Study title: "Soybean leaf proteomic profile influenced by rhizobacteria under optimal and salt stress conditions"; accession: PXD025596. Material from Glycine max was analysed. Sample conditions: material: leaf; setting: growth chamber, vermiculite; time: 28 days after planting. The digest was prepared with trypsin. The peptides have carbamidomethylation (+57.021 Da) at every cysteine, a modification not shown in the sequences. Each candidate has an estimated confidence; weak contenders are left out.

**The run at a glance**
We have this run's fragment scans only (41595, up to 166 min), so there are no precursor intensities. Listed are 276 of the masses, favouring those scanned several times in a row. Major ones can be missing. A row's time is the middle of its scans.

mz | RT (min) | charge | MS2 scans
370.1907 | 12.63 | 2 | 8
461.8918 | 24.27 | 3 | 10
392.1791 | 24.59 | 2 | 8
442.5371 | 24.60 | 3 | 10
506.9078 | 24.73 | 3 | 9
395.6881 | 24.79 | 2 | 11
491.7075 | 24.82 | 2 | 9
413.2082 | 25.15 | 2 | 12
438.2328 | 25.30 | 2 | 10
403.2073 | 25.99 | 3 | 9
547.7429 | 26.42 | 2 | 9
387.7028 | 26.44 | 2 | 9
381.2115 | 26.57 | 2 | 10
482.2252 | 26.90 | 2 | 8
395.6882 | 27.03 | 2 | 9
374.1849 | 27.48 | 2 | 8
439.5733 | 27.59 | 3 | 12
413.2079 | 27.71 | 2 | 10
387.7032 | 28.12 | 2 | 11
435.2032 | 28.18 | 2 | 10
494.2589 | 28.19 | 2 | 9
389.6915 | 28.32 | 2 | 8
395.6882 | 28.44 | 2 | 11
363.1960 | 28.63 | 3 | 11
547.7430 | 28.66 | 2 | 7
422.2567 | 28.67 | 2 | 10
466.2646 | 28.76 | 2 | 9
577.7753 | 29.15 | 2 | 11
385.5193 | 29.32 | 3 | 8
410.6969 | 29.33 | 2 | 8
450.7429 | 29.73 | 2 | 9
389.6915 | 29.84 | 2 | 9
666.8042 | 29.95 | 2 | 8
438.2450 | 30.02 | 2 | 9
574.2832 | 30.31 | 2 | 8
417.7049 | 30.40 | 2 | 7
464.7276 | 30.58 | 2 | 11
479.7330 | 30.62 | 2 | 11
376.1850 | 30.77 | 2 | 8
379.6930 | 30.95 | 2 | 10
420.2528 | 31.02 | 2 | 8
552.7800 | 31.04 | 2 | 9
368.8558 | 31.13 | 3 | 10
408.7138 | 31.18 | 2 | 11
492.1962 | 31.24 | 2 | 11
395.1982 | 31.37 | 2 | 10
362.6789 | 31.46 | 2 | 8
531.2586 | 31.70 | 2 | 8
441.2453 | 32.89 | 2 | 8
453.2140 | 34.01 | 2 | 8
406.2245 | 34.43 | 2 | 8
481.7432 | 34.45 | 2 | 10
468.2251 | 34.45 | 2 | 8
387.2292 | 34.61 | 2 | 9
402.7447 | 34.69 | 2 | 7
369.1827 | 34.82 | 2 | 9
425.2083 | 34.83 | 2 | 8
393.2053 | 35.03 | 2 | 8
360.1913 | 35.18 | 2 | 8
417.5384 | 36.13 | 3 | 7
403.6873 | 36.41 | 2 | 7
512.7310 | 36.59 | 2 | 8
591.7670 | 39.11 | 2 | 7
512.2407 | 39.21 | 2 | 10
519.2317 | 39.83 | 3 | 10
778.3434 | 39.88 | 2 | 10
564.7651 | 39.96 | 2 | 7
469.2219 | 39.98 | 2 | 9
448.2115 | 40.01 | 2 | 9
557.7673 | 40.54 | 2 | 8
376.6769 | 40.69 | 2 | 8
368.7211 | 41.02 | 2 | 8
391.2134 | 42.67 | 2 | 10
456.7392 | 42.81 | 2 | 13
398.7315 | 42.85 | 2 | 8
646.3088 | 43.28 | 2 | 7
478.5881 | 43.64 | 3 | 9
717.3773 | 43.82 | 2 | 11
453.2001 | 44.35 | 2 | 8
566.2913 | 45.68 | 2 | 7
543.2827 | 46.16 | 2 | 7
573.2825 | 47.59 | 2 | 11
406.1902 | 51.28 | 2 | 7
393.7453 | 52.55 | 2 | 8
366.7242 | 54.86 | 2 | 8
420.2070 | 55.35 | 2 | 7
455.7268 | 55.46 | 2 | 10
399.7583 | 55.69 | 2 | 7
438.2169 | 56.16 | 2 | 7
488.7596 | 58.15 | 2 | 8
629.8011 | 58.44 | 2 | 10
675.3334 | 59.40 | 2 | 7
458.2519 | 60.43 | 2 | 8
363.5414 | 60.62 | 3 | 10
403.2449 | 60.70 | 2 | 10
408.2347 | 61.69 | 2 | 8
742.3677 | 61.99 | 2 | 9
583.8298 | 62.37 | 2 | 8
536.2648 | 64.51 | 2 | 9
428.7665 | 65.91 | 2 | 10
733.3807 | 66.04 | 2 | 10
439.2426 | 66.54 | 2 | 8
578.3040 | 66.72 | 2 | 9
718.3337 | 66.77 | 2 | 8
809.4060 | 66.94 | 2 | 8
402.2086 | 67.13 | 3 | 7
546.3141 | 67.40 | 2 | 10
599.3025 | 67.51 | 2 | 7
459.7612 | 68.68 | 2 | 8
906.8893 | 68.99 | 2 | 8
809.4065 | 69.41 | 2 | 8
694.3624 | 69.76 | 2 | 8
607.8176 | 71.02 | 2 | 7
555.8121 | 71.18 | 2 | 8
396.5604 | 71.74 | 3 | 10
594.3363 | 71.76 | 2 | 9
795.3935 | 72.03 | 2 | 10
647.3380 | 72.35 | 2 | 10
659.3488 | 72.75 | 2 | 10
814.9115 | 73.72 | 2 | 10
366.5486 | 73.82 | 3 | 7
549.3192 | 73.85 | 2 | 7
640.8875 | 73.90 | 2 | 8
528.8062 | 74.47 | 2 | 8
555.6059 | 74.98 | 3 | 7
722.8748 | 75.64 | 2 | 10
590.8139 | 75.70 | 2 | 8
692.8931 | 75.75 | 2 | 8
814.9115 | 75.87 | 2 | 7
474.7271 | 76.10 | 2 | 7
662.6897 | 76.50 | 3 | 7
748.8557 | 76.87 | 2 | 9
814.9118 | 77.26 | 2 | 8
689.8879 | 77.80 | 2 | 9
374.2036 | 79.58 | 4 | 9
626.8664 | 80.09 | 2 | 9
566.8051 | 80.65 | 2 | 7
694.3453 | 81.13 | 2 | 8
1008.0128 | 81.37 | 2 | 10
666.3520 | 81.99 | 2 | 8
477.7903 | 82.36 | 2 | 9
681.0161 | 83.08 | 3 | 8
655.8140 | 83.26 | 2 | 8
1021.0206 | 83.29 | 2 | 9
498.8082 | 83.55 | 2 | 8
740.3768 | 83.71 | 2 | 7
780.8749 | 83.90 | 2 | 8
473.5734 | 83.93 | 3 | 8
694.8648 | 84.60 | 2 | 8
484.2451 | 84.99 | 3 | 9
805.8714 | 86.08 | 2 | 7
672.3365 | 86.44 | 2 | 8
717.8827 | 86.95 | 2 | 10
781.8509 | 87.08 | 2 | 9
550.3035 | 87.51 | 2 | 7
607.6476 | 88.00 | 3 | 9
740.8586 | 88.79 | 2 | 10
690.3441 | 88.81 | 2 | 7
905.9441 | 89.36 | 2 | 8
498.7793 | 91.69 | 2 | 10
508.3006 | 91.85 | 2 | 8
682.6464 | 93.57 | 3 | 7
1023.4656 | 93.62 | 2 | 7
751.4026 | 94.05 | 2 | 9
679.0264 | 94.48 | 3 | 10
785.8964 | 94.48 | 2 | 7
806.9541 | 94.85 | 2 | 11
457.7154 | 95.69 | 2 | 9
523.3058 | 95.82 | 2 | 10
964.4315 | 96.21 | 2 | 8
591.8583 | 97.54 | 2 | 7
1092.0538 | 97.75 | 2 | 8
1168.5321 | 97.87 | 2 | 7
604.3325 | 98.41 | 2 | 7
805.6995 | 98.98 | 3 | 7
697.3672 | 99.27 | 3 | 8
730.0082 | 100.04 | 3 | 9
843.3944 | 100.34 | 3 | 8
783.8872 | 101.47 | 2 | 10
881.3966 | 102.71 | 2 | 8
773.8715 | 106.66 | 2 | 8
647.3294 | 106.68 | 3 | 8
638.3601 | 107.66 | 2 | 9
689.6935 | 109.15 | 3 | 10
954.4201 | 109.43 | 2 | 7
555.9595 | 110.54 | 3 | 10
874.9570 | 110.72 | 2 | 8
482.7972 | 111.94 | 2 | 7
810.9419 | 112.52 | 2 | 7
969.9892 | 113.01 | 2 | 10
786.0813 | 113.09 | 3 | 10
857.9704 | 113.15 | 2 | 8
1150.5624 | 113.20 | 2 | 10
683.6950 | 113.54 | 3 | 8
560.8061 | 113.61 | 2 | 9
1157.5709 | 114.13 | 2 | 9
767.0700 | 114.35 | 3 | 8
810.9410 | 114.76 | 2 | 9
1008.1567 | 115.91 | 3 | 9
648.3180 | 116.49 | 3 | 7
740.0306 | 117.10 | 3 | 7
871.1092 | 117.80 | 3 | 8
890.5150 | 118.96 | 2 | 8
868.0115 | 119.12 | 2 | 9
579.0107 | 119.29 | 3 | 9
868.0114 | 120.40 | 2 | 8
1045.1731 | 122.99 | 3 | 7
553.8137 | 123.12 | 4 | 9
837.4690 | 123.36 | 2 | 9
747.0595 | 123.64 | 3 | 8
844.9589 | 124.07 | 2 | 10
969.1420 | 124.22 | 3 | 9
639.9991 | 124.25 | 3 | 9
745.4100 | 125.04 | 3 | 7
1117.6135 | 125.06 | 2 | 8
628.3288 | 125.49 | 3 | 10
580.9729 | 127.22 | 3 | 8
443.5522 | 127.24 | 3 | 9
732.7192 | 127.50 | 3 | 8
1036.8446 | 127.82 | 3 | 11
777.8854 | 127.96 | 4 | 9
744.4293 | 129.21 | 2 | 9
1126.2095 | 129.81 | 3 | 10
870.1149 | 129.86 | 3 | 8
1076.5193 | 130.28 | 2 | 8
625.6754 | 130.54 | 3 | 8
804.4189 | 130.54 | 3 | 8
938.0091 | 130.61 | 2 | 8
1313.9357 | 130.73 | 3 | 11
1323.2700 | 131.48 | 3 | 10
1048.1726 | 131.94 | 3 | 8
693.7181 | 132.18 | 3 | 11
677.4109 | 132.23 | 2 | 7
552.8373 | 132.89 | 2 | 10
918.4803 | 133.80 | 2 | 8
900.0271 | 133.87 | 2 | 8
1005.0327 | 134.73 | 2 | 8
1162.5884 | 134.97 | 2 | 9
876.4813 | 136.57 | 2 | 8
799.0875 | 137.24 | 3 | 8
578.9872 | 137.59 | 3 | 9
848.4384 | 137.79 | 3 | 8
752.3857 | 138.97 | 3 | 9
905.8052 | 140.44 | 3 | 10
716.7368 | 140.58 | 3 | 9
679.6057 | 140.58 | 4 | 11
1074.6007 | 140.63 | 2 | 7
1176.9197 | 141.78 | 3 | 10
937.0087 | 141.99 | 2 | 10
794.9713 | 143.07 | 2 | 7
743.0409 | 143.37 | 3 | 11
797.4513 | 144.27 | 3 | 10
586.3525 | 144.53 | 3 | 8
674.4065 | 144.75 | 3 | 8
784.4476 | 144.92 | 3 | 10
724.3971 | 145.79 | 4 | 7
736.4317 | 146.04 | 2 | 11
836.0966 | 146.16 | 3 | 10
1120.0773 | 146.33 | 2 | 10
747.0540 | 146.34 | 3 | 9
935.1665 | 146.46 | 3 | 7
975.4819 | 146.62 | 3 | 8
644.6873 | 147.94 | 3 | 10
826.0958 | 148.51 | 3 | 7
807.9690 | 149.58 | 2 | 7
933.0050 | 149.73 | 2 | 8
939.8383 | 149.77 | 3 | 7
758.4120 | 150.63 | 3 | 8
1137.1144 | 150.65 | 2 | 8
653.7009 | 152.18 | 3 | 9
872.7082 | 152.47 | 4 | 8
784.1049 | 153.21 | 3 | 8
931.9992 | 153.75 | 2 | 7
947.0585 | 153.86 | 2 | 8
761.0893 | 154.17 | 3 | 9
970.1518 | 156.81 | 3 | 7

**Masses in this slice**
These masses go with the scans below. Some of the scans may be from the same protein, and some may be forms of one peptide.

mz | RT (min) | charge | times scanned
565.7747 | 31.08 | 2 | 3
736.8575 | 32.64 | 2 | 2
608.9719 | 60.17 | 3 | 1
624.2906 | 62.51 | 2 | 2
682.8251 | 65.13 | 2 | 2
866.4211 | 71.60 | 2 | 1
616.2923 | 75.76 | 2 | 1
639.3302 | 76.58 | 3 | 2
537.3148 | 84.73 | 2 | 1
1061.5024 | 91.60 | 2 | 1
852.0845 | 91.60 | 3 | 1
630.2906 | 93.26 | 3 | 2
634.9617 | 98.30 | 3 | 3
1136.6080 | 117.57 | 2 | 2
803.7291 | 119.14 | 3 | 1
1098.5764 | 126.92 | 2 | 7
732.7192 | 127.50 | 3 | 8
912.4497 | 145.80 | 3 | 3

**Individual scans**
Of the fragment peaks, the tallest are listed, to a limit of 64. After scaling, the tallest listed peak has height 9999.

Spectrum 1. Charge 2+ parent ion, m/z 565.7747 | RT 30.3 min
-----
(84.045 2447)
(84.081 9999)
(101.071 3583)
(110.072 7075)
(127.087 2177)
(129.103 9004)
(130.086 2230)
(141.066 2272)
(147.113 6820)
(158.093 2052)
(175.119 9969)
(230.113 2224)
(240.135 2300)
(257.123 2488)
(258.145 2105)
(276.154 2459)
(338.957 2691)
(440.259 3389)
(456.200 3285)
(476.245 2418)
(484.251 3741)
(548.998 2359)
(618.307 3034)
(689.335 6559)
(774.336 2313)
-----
Call: ANQQAAAEAEK
Certainty: fairly confident, 85%
Assigned peaks:
84.081,immonium K-17
129.103,y1-18
147.113,y1
689.335,y7
101.071,immonium Q
618.307,y6
276.154,y2
84.045,immonium E-18
130.086,y1-17
258.145,y2-18
158.093,a2

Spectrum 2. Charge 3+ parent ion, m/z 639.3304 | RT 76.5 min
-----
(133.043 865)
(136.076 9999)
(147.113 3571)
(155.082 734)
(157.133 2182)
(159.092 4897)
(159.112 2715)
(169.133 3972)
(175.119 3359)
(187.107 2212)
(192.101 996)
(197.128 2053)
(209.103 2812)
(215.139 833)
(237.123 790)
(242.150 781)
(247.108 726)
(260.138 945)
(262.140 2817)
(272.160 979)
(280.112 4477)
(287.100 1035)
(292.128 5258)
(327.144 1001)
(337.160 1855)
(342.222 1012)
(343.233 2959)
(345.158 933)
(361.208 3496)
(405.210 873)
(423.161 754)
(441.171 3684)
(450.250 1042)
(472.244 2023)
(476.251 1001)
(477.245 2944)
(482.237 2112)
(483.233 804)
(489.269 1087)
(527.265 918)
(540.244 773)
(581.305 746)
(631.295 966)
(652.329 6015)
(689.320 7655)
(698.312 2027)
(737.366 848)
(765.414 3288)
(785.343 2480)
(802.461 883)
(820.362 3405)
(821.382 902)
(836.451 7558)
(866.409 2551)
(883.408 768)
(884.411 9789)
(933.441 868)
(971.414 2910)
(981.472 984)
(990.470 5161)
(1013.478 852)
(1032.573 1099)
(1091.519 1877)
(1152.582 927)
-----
Call: VSSAVHSTDPVAIYQVDK
Certainty: confident, 98%
Assigned peaks:
136.076,immonium Y
884.411,b9
836.451,y7
652.329,y5
292.128,YQ internal
169.133,PV-28 internal
441.171,HSTD internal
147.113,y1
361.208,y3
765.414,y6
262.140,y2
159.112,a2
187.107,b2
197.128,PV internal
472.244,y4-17
1032.573,y9
489.269,y4
476.251,AIYQ internal
981.472,b10
405.210,IYQ internal
581.305,b6

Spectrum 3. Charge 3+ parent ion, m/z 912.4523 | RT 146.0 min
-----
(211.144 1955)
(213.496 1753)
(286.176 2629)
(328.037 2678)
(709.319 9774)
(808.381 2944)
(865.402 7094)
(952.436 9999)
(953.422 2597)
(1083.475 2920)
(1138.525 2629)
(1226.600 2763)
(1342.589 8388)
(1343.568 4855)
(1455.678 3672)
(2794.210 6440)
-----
Call: LATPTFGDLNHLISATMSGVTCCLR
Certainty: fairly confident, 90%
Assigned peaks:
952.436,y8
709.319,y5
1342.589,y12
865.402,y7
1455.678,y13
808.381,y6
1083.475,y9
286.176,b3

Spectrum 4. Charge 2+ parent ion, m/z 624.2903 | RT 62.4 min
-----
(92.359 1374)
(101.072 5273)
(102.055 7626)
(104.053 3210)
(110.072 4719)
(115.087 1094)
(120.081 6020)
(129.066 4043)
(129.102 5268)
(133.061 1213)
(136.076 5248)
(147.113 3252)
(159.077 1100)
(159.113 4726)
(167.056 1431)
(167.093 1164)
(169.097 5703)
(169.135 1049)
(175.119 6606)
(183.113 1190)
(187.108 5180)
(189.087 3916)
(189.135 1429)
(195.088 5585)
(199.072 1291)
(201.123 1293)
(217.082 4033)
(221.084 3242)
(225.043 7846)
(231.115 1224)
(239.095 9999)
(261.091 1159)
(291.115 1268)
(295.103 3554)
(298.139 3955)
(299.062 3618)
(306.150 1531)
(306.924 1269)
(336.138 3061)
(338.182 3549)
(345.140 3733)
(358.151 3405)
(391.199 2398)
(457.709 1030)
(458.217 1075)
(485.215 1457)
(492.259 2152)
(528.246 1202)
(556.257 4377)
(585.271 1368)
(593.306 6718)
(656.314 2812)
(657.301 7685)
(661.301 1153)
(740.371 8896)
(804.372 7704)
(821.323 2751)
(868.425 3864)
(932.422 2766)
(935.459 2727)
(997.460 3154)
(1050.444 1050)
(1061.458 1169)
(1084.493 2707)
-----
Call: VSEQFTAM[Oxidation]YR
Certainty: confident, 99%
Assigned peaks:
740.371,y6-64
804.372,y6
657.301,y5
102.055,immonium E
593.306,y5-64
175.119,y1
120.081,immonium F
169.097,b2-18
101.072,immonium Q
136.076,immonium Y
187.108,b2
159.113,a2
556.257,y4
298.139,b3-18
868.425,y7-64
345.140,SEQ internal
338.182,y2
104.053,immonium M
932.422,y7
492.259,y4-64
485.215,y3
1061.458,y8
457.709,y7-18^2+

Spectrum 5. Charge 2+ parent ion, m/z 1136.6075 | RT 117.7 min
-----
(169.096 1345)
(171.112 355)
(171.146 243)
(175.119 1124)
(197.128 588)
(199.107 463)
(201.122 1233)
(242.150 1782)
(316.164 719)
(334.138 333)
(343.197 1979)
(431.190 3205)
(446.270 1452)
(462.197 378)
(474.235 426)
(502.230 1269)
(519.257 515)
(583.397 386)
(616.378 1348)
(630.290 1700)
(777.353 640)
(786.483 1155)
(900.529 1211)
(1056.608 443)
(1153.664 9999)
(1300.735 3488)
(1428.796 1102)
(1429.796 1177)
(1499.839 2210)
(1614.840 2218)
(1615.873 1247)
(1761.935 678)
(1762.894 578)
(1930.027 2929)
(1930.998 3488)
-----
Call: AAVTPAFDAQFPGVNGLGISIAR
Certainty: confident, 99%
Assigned peaks:
1153.664,y12
1300.735,y13
431.190,PAFD internal
1930.027,y19
1614.840,y16
1499.839,y15
343.197,b4
242.150,b3
630.290,PAFDAQ internal
446.270,y4
616.378,y6
169.096,PA internal
502.230,PAFDA internal
201.122,VT internal
900.529,y9
1429.796,y14 isotope
786.483,y8
175.119,y1
1428.796,y14
316.164,PAF internal
1761.935,y17
199.107,TP internal
1056.608,y11
462.197,FDAQ internal
171.112,AV internal
334.138,AFD internal

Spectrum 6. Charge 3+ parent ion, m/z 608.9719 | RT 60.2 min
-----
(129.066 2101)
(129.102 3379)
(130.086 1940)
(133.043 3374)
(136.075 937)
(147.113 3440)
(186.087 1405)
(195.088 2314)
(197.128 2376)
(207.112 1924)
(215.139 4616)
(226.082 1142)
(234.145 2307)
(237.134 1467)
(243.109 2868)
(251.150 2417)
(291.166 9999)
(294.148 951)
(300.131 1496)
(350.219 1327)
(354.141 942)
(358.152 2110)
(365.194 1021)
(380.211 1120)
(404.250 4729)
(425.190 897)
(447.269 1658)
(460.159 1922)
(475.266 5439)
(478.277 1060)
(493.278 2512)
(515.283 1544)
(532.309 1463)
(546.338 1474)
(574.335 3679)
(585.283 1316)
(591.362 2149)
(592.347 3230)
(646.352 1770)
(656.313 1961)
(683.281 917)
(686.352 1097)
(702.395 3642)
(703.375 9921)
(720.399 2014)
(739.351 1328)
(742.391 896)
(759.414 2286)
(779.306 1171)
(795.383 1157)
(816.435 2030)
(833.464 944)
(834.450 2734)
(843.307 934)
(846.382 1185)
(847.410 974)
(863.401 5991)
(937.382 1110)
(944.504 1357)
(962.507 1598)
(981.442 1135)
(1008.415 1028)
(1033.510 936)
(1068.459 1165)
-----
Call: EILHVQGGQCGNQIGSK
Certainty: confident, 99%
Assigned peaks:
291.166,y3
703.375,y7
863.401,y8
475.266,b4-18
404.250,y4
215.139,a2
574.335,b5-18
702.395,b6-18
147.113,y1
129.102,y1-18
133.043,immonium C(cam)
592.347,b5
243.109,NQ internal
834.450,b8
493.278,b4
251.150,LH internal
234.145,y2
759.414,b7-18
816.435,b8-18
720.399,b6
130.086,y1-17
460.159,QCGN internal
646.352,y6
962.507,b9
515.283,y5-17
300.131,GNQ internal
237.134,HV internal
532.309,y5
186.087,QG internal
944.504,b9-18
350.219,LHV internal
846.382,y8-17
380.211,b7-18^2+
686.352,y7-17
478.277,LHVQ internal
365.194,HVQ internal

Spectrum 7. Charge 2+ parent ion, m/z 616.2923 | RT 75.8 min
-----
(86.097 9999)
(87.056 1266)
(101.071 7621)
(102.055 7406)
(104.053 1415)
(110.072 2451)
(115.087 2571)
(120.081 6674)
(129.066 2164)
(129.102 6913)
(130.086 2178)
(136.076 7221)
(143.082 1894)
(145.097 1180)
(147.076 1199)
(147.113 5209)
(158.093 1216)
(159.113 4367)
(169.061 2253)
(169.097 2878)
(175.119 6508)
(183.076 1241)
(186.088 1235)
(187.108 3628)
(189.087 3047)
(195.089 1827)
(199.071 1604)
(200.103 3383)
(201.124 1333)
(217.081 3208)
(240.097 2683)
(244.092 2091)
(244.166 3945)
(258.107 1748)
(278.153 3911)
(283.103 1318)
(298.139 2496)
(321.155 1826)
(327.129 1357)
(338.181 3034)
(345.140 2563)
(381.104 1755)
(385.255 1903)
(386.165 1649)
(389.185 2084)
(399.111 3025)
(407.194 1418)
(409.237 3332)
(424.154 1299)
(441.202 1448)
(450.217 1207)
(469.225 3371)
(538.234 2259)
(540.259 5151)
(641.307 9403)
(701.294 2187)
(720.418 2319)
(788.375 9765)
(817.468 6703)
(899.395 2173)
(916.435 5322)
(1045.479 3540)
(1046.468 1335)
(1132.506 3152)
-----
Compared with scan 4, this peptide measures about 16.00 Da lighter. Shared peaks include scan 4's b2, y1 and y2. Moved by the same mass: scan 4's y3 to 469.225, y4 to 540.259, y5 to 641.307, y6 to 788.375, y7 to 916.435.
Call: VSEQFTAMYR
Certainty: confident, 98%
Assigned peaks:
788.375,y6
641.307,y5
101.071,immonium Q
102.055,immonium E
136.076,immonium Y
120.081,immonium F
175.119,y1
916.435,y7
540.259,y4
159.113,a2
187.108,b2
1045.479,y8
469.225,y3
1132.506,y9
338.181,y2
169.097,b2-18
345.140,SEQ internal
298.139,b3-18
321.155,y5^2+
104.053,immonium M
327.129,SEQ-18 internal
158.093,y1-17

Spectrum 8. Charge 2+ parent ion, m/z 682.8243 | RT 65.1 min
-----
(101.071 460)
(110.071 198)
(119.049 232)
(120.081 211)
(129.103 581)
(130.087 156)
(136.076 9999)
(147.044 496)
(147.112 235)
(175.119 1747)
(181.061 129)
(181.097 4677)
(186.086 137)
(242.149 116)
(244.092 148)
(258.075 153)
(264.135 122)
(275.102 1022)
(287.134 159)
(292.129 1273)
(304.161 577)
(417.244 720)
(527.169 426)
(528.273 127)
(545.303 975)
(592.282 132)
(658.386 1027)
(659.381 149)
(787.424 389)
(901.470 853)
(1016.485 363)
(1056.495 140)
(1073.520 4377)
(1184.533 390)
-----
Call: YQGDNELQLER
Certainty: confident, 99%
Assigned peaks:
136.076,immonium Y
1073.520,y9
175.119,y1
292.129,b2
658.386,y5
275.102,b2-17
545.303,y4
901.470,y7
417.244,y3
304.161,y2
101.071,immonium Q
787.424,y6
287.134,y2-17
244.092,NE internal
1056.495,y9-17
186.086,QG internal
592.282,y10-18^2+
528.273,y4-17
264.135,a2
242.149,LQ internal

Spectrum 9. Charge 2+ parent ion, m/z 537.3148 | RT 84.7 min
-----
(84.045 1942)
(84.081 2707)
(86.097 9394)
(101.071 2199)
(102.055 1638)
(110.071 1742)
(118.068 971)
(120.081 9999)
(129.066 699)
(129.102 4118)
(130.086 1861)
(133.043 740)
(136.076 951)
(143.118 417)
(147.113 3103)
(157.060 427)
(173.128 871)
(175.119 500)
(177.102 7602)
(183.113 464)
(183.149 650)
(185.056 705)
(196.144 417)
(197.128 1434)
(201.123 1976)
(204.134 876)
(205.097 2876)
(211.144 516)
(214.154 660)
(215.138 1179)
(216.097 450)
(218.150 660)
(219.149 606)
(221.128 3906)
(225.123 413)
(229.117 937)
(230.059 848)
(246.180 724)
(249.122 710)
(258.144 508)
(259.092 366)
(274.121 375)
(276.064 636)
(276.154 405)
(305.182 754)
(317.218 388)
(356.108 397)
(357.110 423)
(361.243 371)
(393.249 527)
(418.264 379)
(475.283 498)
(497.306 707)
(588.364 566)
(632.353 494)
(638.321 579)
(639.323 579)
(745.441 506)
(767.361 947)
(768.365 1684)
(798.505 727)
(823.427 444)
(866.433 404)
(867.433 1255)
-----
Call: LSQLDVLTGK
Certainty: confident, 99%
Assigned peaks:
86.097,immonium L/I
129.102,y1-18
147.113,y1
84.081,immonium K-17
101.071,immonium Q
201.123,b2
84.045,immonium Q-17
130.086,y1-17
204.134,y2
173.128,a2
305.182,y3
745.441,y7
632.353,y6
183.113,b2-18
418.264,y4

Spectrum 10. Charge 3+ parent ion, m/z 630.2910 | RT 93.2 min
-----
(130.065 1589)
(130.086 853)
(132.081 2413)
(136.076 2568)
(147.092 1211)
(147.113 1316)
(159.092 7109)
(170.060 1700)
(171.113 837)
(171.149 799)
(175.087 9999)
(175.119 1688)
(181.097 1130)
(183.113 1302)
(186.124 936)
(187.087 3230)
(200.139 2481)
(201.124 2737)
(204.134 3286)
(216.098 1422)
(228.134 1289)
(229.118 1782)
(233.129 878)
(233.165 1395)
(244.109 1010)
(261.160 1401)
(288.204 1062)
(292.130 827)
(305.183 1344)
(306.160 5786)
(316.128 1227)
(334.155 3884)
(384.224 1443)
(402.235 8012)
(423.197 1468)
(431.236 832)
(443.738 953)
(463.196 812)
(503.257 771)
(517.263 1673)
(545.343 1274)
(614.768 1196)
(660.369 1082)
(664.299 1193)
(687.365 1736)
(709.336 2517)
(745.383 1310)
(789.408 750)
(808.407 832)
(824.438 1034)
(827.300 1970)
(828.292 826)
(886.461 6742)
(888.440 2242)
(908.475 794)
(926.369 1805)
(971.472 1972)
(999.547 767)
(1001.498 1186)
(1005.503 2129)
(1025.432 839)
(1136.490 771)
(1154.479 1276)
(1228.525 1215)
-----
Call: FWEVVCDEHGIDPTGK
Certainty: confident, 99%
Assigned peaks:
402.235,y4
159.092,immonium W
306.160,a2
334.155,b2
204.134,y2
687.365,y7
517.263,y5
423.197,HGID internal
384.224,y4-18
305.183,y3
147.113,y1
1228.525,y11
614.768,y11^2+
664.299,y12^2+
824.438,y8
186.124,y2-18
130.086,y1-17
463.196,b3
Probably mixed in: LGWQSTTNLPEDLKER, charge 3, m/z 629.66; its peaks: b2 171.113, y1 175.119, y4 545.343, y5 660.369, y6 789.408, y7 886.461, y8 999.547, b9 1001.498

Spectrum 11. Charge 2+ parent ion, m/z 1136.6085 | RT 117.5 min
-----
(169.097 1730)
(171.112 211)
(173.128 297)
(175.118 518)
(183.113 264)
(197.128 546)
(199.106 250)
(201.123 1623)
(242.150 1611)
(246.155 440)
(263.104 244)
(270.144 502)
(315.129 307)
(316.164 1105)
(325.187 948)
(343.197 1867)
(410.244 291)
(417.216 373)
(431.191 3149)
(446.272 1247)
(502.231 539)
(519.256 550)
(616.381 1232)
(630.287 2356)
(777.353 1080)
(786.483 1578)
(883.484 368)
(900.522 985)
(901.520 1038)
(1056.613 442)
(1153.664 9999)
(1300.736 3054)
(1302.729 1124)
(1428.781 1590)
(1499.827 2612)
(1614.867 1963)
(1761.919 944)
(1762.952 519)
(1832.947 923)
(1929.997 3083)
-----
Same precursor as scan 5 and at about the same time. The peaks in common include scan 5's y11, y12, y13, y14, y15, y16, y17 and y19.
Call: AAVTPAFDAQFPGVNGLGISIAR
Certainty: confident, 99%
Assigned peaks:
1153.664,y12
431.191,PAFD internal
1929.997,y19
1300.736,y13
1499.827,y15
630.287,PAFDAQ internal
1614.867,y16
343.197,b4
169.097,PA internal
201.123,VT internal
242.150,b3
1428.781,y14
786.483,y8
446.272,y4
616.381,y6
316.164,PAF internal
901.520,y9 isotope
900.522,y9
325.187,b4-18
1761.919,y17
1832.947,y18
502.231,PAFDA internal
175.118,y1
270.144,TPA internal
1056.613,y11
246.155,y2
883.484,y9-17
315.129,DAQ internal
173.128,VT-28 internal
183.113,VT-18 internal
199.106,TP internal
263.104,FD internal
171.112,AV internal

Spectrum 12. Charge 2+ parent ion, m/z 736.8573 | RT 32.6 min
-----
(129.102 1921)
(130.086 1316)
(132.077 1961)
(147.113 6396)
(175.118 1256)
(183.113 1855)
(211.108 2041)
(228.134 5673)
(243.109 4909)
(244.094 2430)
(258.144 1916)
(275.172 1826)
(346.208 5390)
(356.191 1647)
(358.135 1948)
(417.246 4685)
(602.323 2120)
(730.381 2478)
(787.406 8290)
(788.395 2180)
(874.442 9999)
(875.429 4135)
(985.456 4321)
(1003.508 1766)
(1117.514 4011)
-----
Call: INQDQSGGAGQAAQK
Certainty: confident, 99%
Assigned peaks:
874.442,y10
787.406,y9
147.113,y1
228.134,b2
346.208,y3
243.109,NQ internal
417.246,y4
985.456,y11-17
1117.514,y12
730.381,y8
244.094,QD internal
602.323,y6
211.108,b2-17
358.135,NQD internal
129.102,y1-18
258.144,y2-17
275.172,y2
356.191,b3
130.086,y1-17

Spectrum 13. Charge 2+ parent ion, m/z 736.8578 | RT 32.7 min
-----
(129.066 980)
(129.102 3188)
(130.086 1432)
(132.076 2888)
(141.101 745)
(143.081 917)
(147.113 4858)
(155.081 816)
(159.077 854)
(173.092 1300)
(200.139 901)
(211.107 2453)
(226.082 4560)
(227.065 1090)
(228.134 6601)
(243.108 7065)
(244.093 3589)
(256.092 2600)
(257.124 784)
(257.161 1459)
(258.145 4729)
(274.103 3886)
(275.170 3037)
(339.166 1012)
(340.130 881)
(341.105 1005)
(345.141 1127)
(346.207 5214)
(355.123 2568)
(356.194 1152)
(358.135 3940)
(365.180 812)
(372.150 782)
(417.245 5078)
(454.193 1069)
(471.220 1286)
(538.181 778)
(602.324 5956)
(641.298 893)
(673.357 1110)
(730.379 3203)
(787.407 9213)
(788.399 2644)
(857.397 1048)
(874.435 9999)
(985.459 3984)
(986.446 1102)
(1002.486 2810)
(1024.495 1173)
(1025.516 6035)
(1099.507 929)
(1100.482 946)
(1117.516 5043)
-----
The same precursor as scan 12 and at about the same time. Recurring here: scan 12's y2, y3, y4, y6, y8, y9, y10 and y12.
Call: INQDQSGGAGQAAQK
Certainty: confident, 99%
Assigned peaks:
874.435,y10
787.407,y9
243.108,NQ internal
228.134,b2
602.324,y6
346.207,y3
417.245,y4
1117.516,y12
147.113,y1
258.145,y2-17
985.459,y11-17
358.135,NQD internal
244.093,QD internal
730.379,y8
129.102,y1-18
275.170,y2
1002.486,y11
211.107,b2-17
257.161,y2-18
130.086,y1-17
471.220,b4
356.194,b3
673.357,y7
454.193,b4-17
857.397,y10-17
339.166,b3-17
129.066,GA internal
1100.482,y12-17
1099.507,y12-18
143.081,AA internal
200.139,a2
257.124,AGQ internal
372.150,QDQ internal

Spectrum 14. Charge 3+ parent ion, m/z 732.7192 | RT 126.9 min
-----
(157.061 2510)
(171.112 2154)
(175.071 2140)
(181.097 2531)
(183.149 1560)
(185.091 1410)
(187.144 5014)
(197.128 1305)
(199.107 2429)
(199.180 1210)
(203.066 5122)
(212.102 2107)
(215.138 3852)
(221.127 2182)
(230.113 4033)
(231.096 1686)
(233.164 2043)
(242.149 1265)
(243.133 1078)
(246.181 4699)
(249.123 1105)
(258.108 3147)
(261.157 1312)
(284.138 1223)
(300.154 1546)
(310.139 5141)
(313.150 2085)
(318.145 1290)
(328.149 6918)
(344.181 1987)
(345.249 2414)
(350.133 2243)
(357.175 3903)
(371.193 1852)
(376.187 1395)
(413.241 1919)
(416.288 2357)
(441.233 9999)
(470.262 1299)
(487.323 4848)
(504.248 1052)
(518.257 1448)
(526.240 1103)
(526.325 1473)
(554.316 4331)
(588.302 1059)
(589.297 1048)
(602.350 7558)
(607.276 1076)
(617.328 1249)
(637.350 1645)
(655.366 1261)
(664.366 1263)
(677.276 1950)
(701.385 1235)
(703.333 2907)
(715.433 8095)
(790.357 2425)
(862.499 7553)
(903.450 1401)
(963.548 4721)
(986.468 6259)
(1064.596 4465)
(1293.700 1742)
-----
Call: SDFPTELITQTTFIDAAVVK
Certainty: confident, 99%
Assigned peaks:
441.233,PTEL internal
715.433,y7
602.350,y6
862.499,y8
328.149,PTE internal
310.139,PTE-18 internal
203.066,b2
487.323,y5
963.548,y9
246.181,y2
1064.596,y10
554.316,PTELI internal
357.175,DAAV internal
258.108,DAA internal
790.357,b7
345.249,y3
416.288,y4
350.133,b3
175.071,a2
344.181,TEL internal
677.276,b6
371.193,IDAA internal
1293.700,y12
300.154,IDA internal
903.450,b8
376.187,FID internal
242.149,AAV internal
655.366,PTELIT internal

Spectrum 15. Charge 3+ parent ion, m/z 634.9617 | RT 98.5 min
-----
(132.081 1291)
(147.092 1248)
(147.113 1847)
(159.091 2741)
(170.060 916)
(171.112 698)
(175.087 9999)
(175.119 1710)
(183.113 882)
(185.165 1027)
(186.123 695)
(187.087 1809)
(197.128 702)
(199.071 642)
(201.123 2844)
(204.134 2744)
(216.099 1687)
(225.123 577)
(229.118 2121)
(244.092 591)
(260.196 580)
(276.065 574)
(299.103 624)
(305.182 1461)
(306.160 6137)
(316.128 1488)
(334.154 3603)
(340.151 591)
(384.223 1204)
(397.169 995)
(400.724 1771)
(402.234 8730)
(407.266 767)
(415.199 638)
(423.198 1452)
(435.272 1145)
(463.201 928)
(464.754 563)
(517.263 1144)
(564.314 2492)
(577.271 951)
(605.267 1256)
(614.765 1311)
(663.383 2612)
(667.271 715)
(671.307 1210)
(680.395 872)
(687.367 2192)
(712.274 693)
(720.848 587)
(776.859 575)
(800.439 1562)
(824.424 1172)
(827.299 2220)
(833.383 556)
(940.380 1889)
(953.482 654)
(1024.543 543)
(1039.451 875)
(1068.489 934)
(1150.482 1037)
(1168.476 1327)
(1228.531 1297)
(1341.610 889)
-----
Call: FWEVICDEHGIDPTGK
Certainty: confident, 99%
Assigned peaks:
402.234,y4
306.160,a2
334.154,b2
201.123,EV-28 internal
204.134,y2
159.091,immonium W
687.367,y7
229.118,EV internal
147.113,y1
316.128,WE internal
305.182,y3
423.198,HGID internal
614.765,y11^2+
1228.531,y11
671.307,y12^2+
384.223,y4-18
824.424,y8
517.263,y5
1068.489,y10
463.201,b3
1341.610,y12
171.112,GI internal
186.123,y2-18
953.482,y9
415.199,WEV internal
720.848,y13^2+
776.859,y14-17^2+
276.065,CD internal

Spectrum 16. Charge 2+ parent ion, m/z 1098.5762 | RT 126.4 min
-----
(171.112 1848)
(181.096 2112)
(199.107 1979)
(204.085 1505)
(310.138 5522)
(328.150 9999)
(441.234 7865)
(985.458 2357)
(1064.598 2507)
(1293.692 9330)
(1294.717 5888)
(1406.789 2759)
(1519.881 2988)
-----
Call: SDFPTELITQTTFIDAAVVK
Certainty: tentative, 60%
Assigned peaks:
328.150,PTE internal
1293.692,y12
441.234,PTEL internal
310.138,PTE-18 internal
1519.881,y14
1406.789,y13
1064.598,y10

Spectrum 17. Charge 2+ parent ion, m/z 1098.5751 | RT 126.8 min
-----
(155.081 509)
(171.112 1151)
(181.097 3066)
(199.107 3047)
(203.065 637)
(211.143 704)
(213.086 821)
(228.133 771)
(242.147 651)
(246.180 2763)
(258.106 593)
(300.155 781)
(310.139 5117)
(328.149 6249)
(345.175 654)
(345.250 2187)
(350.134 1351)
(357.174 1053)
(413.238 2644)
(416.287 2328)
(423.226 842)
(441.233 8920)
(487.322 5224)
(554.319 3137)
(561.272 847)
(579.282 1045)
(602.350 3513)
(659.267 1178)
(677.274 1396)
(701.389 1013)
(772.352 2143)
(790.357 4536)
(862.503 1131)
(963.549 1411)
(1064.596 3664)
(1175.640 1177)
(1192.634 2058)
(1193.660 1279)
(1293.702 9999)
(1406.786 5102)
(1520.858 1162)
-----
Same neutral mass as scan 14, in a different charge state and at about the same time. Recurring here: scan 14's y3, y4, y5, y6, y8, y9, y10 and y12.
Call: SDFPTELITQTTFIDAAVVK
Certainty: confident, 99%
Assigned peaks:
1293.702,y12
441.233,PTEL internal
328.149,PTE internal
487.322,y5
310.139,PTE-18 internal
1406.786,y13
790.357,b7
1064.596,y10
602.350,y6
554.319,PTELI internal
181.097,PT-18 internal
199.107,PT internal
246.180,y2
416.287,y4
345.250,y3
772.352,b7-18
963.549,y9
677.274,b6
350.134,b3
659.267,b6-18
1175.640,y11-17
171.112,AV internal
862.503,y8
357.174,DAAV internal
300.155,IDA internal
242.147,AAV internal
203.065,b2
258.106,DAA internal

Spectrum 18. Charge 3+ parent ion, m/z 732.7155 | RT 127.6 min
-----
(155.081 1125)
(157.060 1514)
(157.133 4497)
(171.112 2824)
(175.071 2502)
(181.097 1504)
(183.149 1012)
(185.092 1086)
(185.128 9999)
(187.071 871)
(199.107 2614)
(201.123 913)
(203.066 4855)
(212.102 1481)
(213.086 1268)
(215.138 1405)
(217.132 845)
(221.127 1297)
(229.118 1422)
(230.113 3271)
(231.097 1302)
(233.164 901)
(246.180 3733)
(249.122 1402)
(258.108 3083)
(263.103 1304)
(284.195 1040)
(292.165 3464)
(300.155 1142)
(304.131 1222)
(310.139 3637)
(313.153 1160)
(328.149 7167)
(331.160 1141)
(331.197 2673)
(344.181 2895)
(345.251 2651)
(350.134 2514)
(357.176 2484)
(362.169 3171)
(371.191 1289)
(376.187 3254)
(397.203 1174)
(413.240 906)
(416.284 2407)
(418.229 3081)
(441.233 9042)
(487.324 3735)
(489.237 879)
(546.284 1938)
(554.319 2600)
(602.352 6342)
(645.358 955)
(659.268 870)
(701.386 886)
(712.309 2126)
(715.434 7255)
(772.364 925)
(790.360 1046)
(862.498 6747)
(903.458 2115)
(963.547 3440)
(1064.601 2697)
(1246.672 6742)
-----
The same neutral mass as scan 17, at another charge. The peaks in common include scan 17's y2, y3, y4, y5, y6, y8, y9 and y10.
Call: SDFPTELITQTTFIDAAVVK
Certainty: fairly confident, 90%
Assigned peaks:
441.233,PTEL internal
715.434,y7
328.149,PTE internal
862.498,y8
602.352,y6
203.066,b2
487.324,y5
246.180,y2
310.139,PTE-18 internal
963.547,y9
376.187,FID internal
258.108,DAA internal
344.181,TEL internal
1064.601,y10
345.251,y3
554.319,PTELI internal
350.134,b3
175.071,a2
357.176,DAAV internal
416.284,y4
903.458,b8
371.191,IDAA internal
313.153,TQT-18 internal
300.155,IDA internal
331.160,TQT internal
790.360,b7
772.364,b7-18
659.268,b6-18

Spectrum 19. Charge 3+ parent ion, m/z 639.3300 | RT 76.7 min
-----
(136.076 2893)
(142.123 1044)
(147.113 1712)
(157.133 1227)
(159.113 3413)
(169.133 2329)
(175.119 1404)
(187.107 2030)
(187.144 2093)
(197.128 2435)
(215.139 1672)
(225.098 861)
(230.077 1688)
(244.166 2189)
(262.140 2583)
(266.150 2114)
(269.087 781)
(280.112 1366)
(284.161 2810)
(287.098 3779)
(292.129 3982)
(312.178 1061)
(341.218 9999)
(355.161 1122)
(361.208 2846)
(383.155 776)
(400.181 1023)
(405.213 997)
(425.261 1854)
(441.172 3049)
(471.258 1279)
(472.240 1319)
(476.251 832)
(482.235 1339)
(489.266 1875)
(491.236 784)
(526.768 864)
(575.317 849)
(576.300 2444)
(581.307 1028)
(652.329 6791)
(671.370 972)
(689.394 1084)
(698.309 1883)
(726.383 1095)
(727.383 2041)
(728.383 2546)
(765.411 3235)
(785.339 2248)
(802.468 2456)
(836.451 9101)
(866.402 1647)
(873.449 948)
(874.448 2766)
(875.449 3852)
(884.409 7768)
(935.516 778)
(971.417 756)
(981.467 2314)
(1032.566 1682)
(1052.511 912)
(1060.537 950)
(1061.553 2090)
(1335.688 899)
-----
The same precursor as scan 2 and at about the same time. The peaks in common include that scan's y1, y2, y3, y4, y5, y6, y7 and y9.
Call: VSSAVHSTDPVAIYQVDK
Certainty: confident, 98%
Assigned peaks:
836.451,y7
884.409,b9
652.329,y5
292.129,YQ internal
159.113,a2
765.411,y6
441.172,HSTD internal
136.076,immonium Y
361.208,y3
262.140,y2
197.128,PV internal
169.133,PV-28 internal
981.467,b10
187.107,b2
489.266,y4
147.113,y1
1032.566,y9
866.402,b9-18
482.235,b10-18^2+
472.240,y4-17
471.258,y4-18
581.307,b6
405.213,IYQ internal
1335.688,y12
225.098,HS internal
476.251,AIYQ internal
491.236,b10^2+
935.516,y8

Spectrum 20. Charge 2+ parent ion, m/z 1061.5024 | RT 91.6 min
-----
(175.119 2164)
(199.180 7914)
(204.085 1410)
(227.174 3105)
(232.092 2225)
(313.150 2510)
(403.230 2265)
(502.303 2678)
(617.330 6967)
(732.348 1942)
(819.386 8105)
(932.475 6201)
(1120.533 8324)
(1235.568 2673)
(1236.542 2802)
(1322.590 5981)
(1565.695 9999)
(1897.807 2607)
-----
Call: LISGSVDQSDGMLSDDVVER
Certainty: confident, 99%
Assigned peaks:
1565.695,y14
1120.533,y10
819.386,y7
199.180,a2
617.330,y5
932.475,y8
1322.590,y12
227.174,b2
502.303,y4
1235.568,y11
403.230,y3
232.092,SGS internal
175.119,y1
732.348,y6

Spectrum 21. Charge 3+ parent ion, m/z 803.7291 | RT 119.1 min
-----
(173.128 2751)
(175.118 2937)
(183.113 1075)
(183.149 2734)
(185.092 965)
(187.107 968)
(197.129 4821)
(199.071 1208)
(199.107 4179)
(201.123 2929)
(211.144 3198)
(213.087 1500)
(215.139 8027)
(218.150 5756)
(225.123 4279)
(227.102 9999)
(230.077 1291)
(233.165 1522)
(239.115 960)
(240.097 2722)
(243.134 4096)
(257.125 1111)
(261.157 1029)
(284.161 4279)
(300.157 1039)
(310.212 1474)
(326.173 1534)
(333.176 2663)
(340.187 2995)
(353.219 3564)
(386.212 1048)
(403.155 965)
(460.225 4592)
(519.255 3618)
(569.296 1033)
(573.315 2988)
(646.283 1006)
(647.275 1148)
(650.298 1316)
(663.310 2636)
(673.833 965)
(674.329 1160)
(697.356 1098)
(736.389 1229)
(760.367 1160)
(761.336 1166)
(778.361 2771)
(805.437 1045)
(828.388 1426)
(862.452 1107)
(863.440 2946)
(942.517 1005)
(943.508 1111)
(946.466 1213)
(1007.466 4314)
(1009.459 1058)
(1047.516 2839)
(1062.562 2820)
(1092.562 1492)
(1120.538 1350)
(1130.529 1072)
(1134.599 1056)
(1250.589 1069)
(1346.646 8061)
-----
Call: GSQQYVSLTVPELTQQMWDAK
Certainty: confident, 99%
Assigned peaks:
1346.646,y11
218.150,y2
1007.466,y8
519.255,y4
340.187,PEL internal
863.440,b8
201.123,y2-17
778.361,y6
333.176,y3
663.310,b6
326.173,VPE internal
1120.538,y9
650.298,y5
946.466,b9-18
761.336,y6-17
674.329,y11^2+ isotope
697.356,PELTQQ internal
569.296,PELTQ internal
646.283,b6-17
673.833,y11^2+

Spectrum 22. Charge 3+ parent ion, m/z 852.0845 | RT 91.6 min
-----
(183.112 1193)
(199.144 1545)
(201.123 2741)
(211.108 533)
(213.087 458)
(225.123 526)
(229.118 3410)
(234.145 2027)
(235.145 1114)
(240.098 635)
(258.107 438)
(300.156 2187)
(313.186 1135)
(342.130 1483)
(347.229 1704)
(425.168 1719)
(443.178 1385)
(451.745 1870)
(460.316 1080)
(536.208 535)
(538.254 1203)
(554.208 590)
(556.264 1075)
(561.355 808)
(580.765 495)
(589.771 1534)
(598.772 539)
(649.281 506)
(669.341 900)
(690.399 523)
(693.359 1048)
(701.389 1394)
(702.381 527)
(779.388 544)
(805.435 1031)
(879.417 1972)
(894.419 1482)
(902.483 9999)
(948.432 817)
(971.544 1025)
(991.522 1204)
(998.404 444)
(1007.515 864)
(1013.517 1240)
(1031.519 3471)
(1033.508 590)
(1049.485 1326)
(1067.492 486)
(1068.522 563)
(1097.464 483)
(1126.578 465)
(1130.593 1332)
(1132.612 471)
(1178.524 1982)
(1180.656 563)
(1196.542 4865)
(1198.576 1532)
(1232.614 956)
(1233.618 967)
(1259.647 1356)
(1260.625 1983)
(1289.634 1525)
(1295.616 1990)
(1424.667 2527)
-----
Call: VVIEHDGESTEVEVEPDETILSK
Certainty: confident, 99%
Assigned peaks:
902.483,y8
1196.542,b11
1031.519,y9
229.118,EV internal
201.123,LS internal
1424.667,b13
234.145,y2
1295.616,b12
1178.524,b11-18
879.417,b8
451.745,y8^2+
347.229,y3
199.144,b2
589.771,b11-18^2+
342.130,EPD internal
894.419,y16-17^2+
443.178,PDET internal
1259.647,y11
1130.593,y10
1049.485,b10-18
1013.517,y9-18
183.112,LS-18 internal
460.316,y4
556.264,PDETI internal
693.359,b6
805.435,y7
669.341,PDETIL internal
948.432,b9-18
561.355,y5
598.772,b11^2+
211.108,EV-18 internal
690.399,y6
1067.492,b10
213.087,PD internal

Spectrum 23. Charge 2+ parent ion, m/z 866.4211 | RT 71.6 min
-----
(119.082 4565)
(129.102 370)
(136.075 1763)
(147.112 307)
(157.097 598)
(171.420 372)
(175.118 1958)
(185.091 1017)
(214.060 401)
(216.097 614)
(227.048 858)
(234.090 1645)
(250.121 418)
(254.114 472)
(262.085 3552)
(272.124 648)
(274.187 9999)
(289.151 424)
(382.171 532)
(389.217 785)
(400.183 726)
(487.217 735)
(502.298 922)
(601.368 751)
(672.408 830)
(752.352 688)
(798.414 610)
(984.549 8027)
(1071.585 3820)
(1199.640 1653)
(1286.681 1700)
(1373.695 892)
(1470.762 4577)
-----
Call: TCPSSQSPNTAVLDVR
Certainty: confident, 99%
Assigned peaks:
274.187,y2
984.549,y9
1470.762,y14
1071.585,y10
262.085,b2
175.118,y1
1286.681,y12
1199.640,y11
234.090,a2
185.091,PS internal
502.298,y4
1373.695,y13
672.408,y6
389.217,y3
601.368,y5
487.217,PSSQS internal
400.183,PSSQ internal
272.124,PSS internal
216.097,SQ internal
157.097,PS-28 internal
254.114,PSS-18 internal

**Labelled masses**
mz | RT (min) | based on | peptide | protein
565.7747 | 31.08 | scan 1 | ANQQAAAEAEK | GSTT1
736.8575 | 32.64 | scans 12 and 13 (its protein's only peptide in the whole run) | INQDQSGGAGQAAQK | Uncharacterized protein (I1LK53) (rests on one peptide)
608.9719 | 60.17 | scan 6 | EILHVQGGQCGNQIGSK | a variant or close relative of TUBB
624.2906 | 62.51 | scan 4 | VSEQFTAM[Oxidation]YR | a variant or close relative of TUBB
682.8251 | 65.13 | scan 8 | YQGDNELQLER | a variant or close relative of TUBB
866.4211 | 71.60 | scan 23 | TCPSSQSPNTAVLDVR | Peroxidase (A0A0R0I1Y7)
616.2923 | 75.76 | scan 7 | VSEQFTAMYR | a variant or close relative of TUBB
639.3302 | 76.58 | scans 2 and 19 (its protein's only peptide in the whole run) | VSSAVHSTDPVAIYQVDK | FAS1 domain-containing protein (A0A0R0G7B7) (rests on one peptide)
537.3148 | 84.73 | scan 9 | LSQLDVLTGK | Peroxidase (A0A0R0I1Y7)
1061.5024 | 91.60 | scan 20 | LISGSVDQSDGMLSDDVVER | Ferredoxin (K7LMC9)
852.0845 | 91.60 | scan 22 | VVIEHDGESTEVEVEPDETILSK | Ferredoxin (K7LMC9)
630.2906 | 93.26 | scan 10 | FWEVVCDEHGIDPTGK | a variant or close relative of TUBB
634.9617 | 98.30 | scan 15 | FWEVICDEHGIDPTGK | a variant or close relative of TUBB
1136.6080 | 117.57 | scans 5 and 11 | AAVTPAFDAQFPGVNGLGISIAR | GER10
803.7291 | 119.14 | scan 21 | GSQQYVSLTVPELTQQMWDAK | a variant or close relative of TUBB
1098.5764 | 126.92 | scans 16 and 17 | SDFPTELITQTTFIDAAVVK | GER10
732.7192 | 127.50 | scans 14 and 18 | SDFPTELITQTTFIDAAVVK | GER10
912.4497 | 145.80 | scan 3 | LATPTFGDLNHLISATMSGVTCCLR | TUBB

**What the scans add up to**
- Scans 3, 4, 6, 7, 8, 10, 15 and 21: 7 peptides of Tubulin beta chain (TUBB, P28551) or of its close relatives.
- Scans 5, 11, 14, 17 and 18: 2 peptides of Germin-like protein (GER10, C7S8C4). These scans cover residues 71-93 and 184-203 of its 213 residues. Scan 16 may belong here too.
- Scans 9 and 23: 2 peptides of Peroxidase (LOC100804126, A0A0R0I1Y7). These scans cover residues 239-254 and 311-320 of its 352 residues.
- Scans 20 and 22: 2 peptides of Ferredoxin (LOC100794941, K7LMC9). These scans cover residues 48-70 and 94-113 of its 147 residues.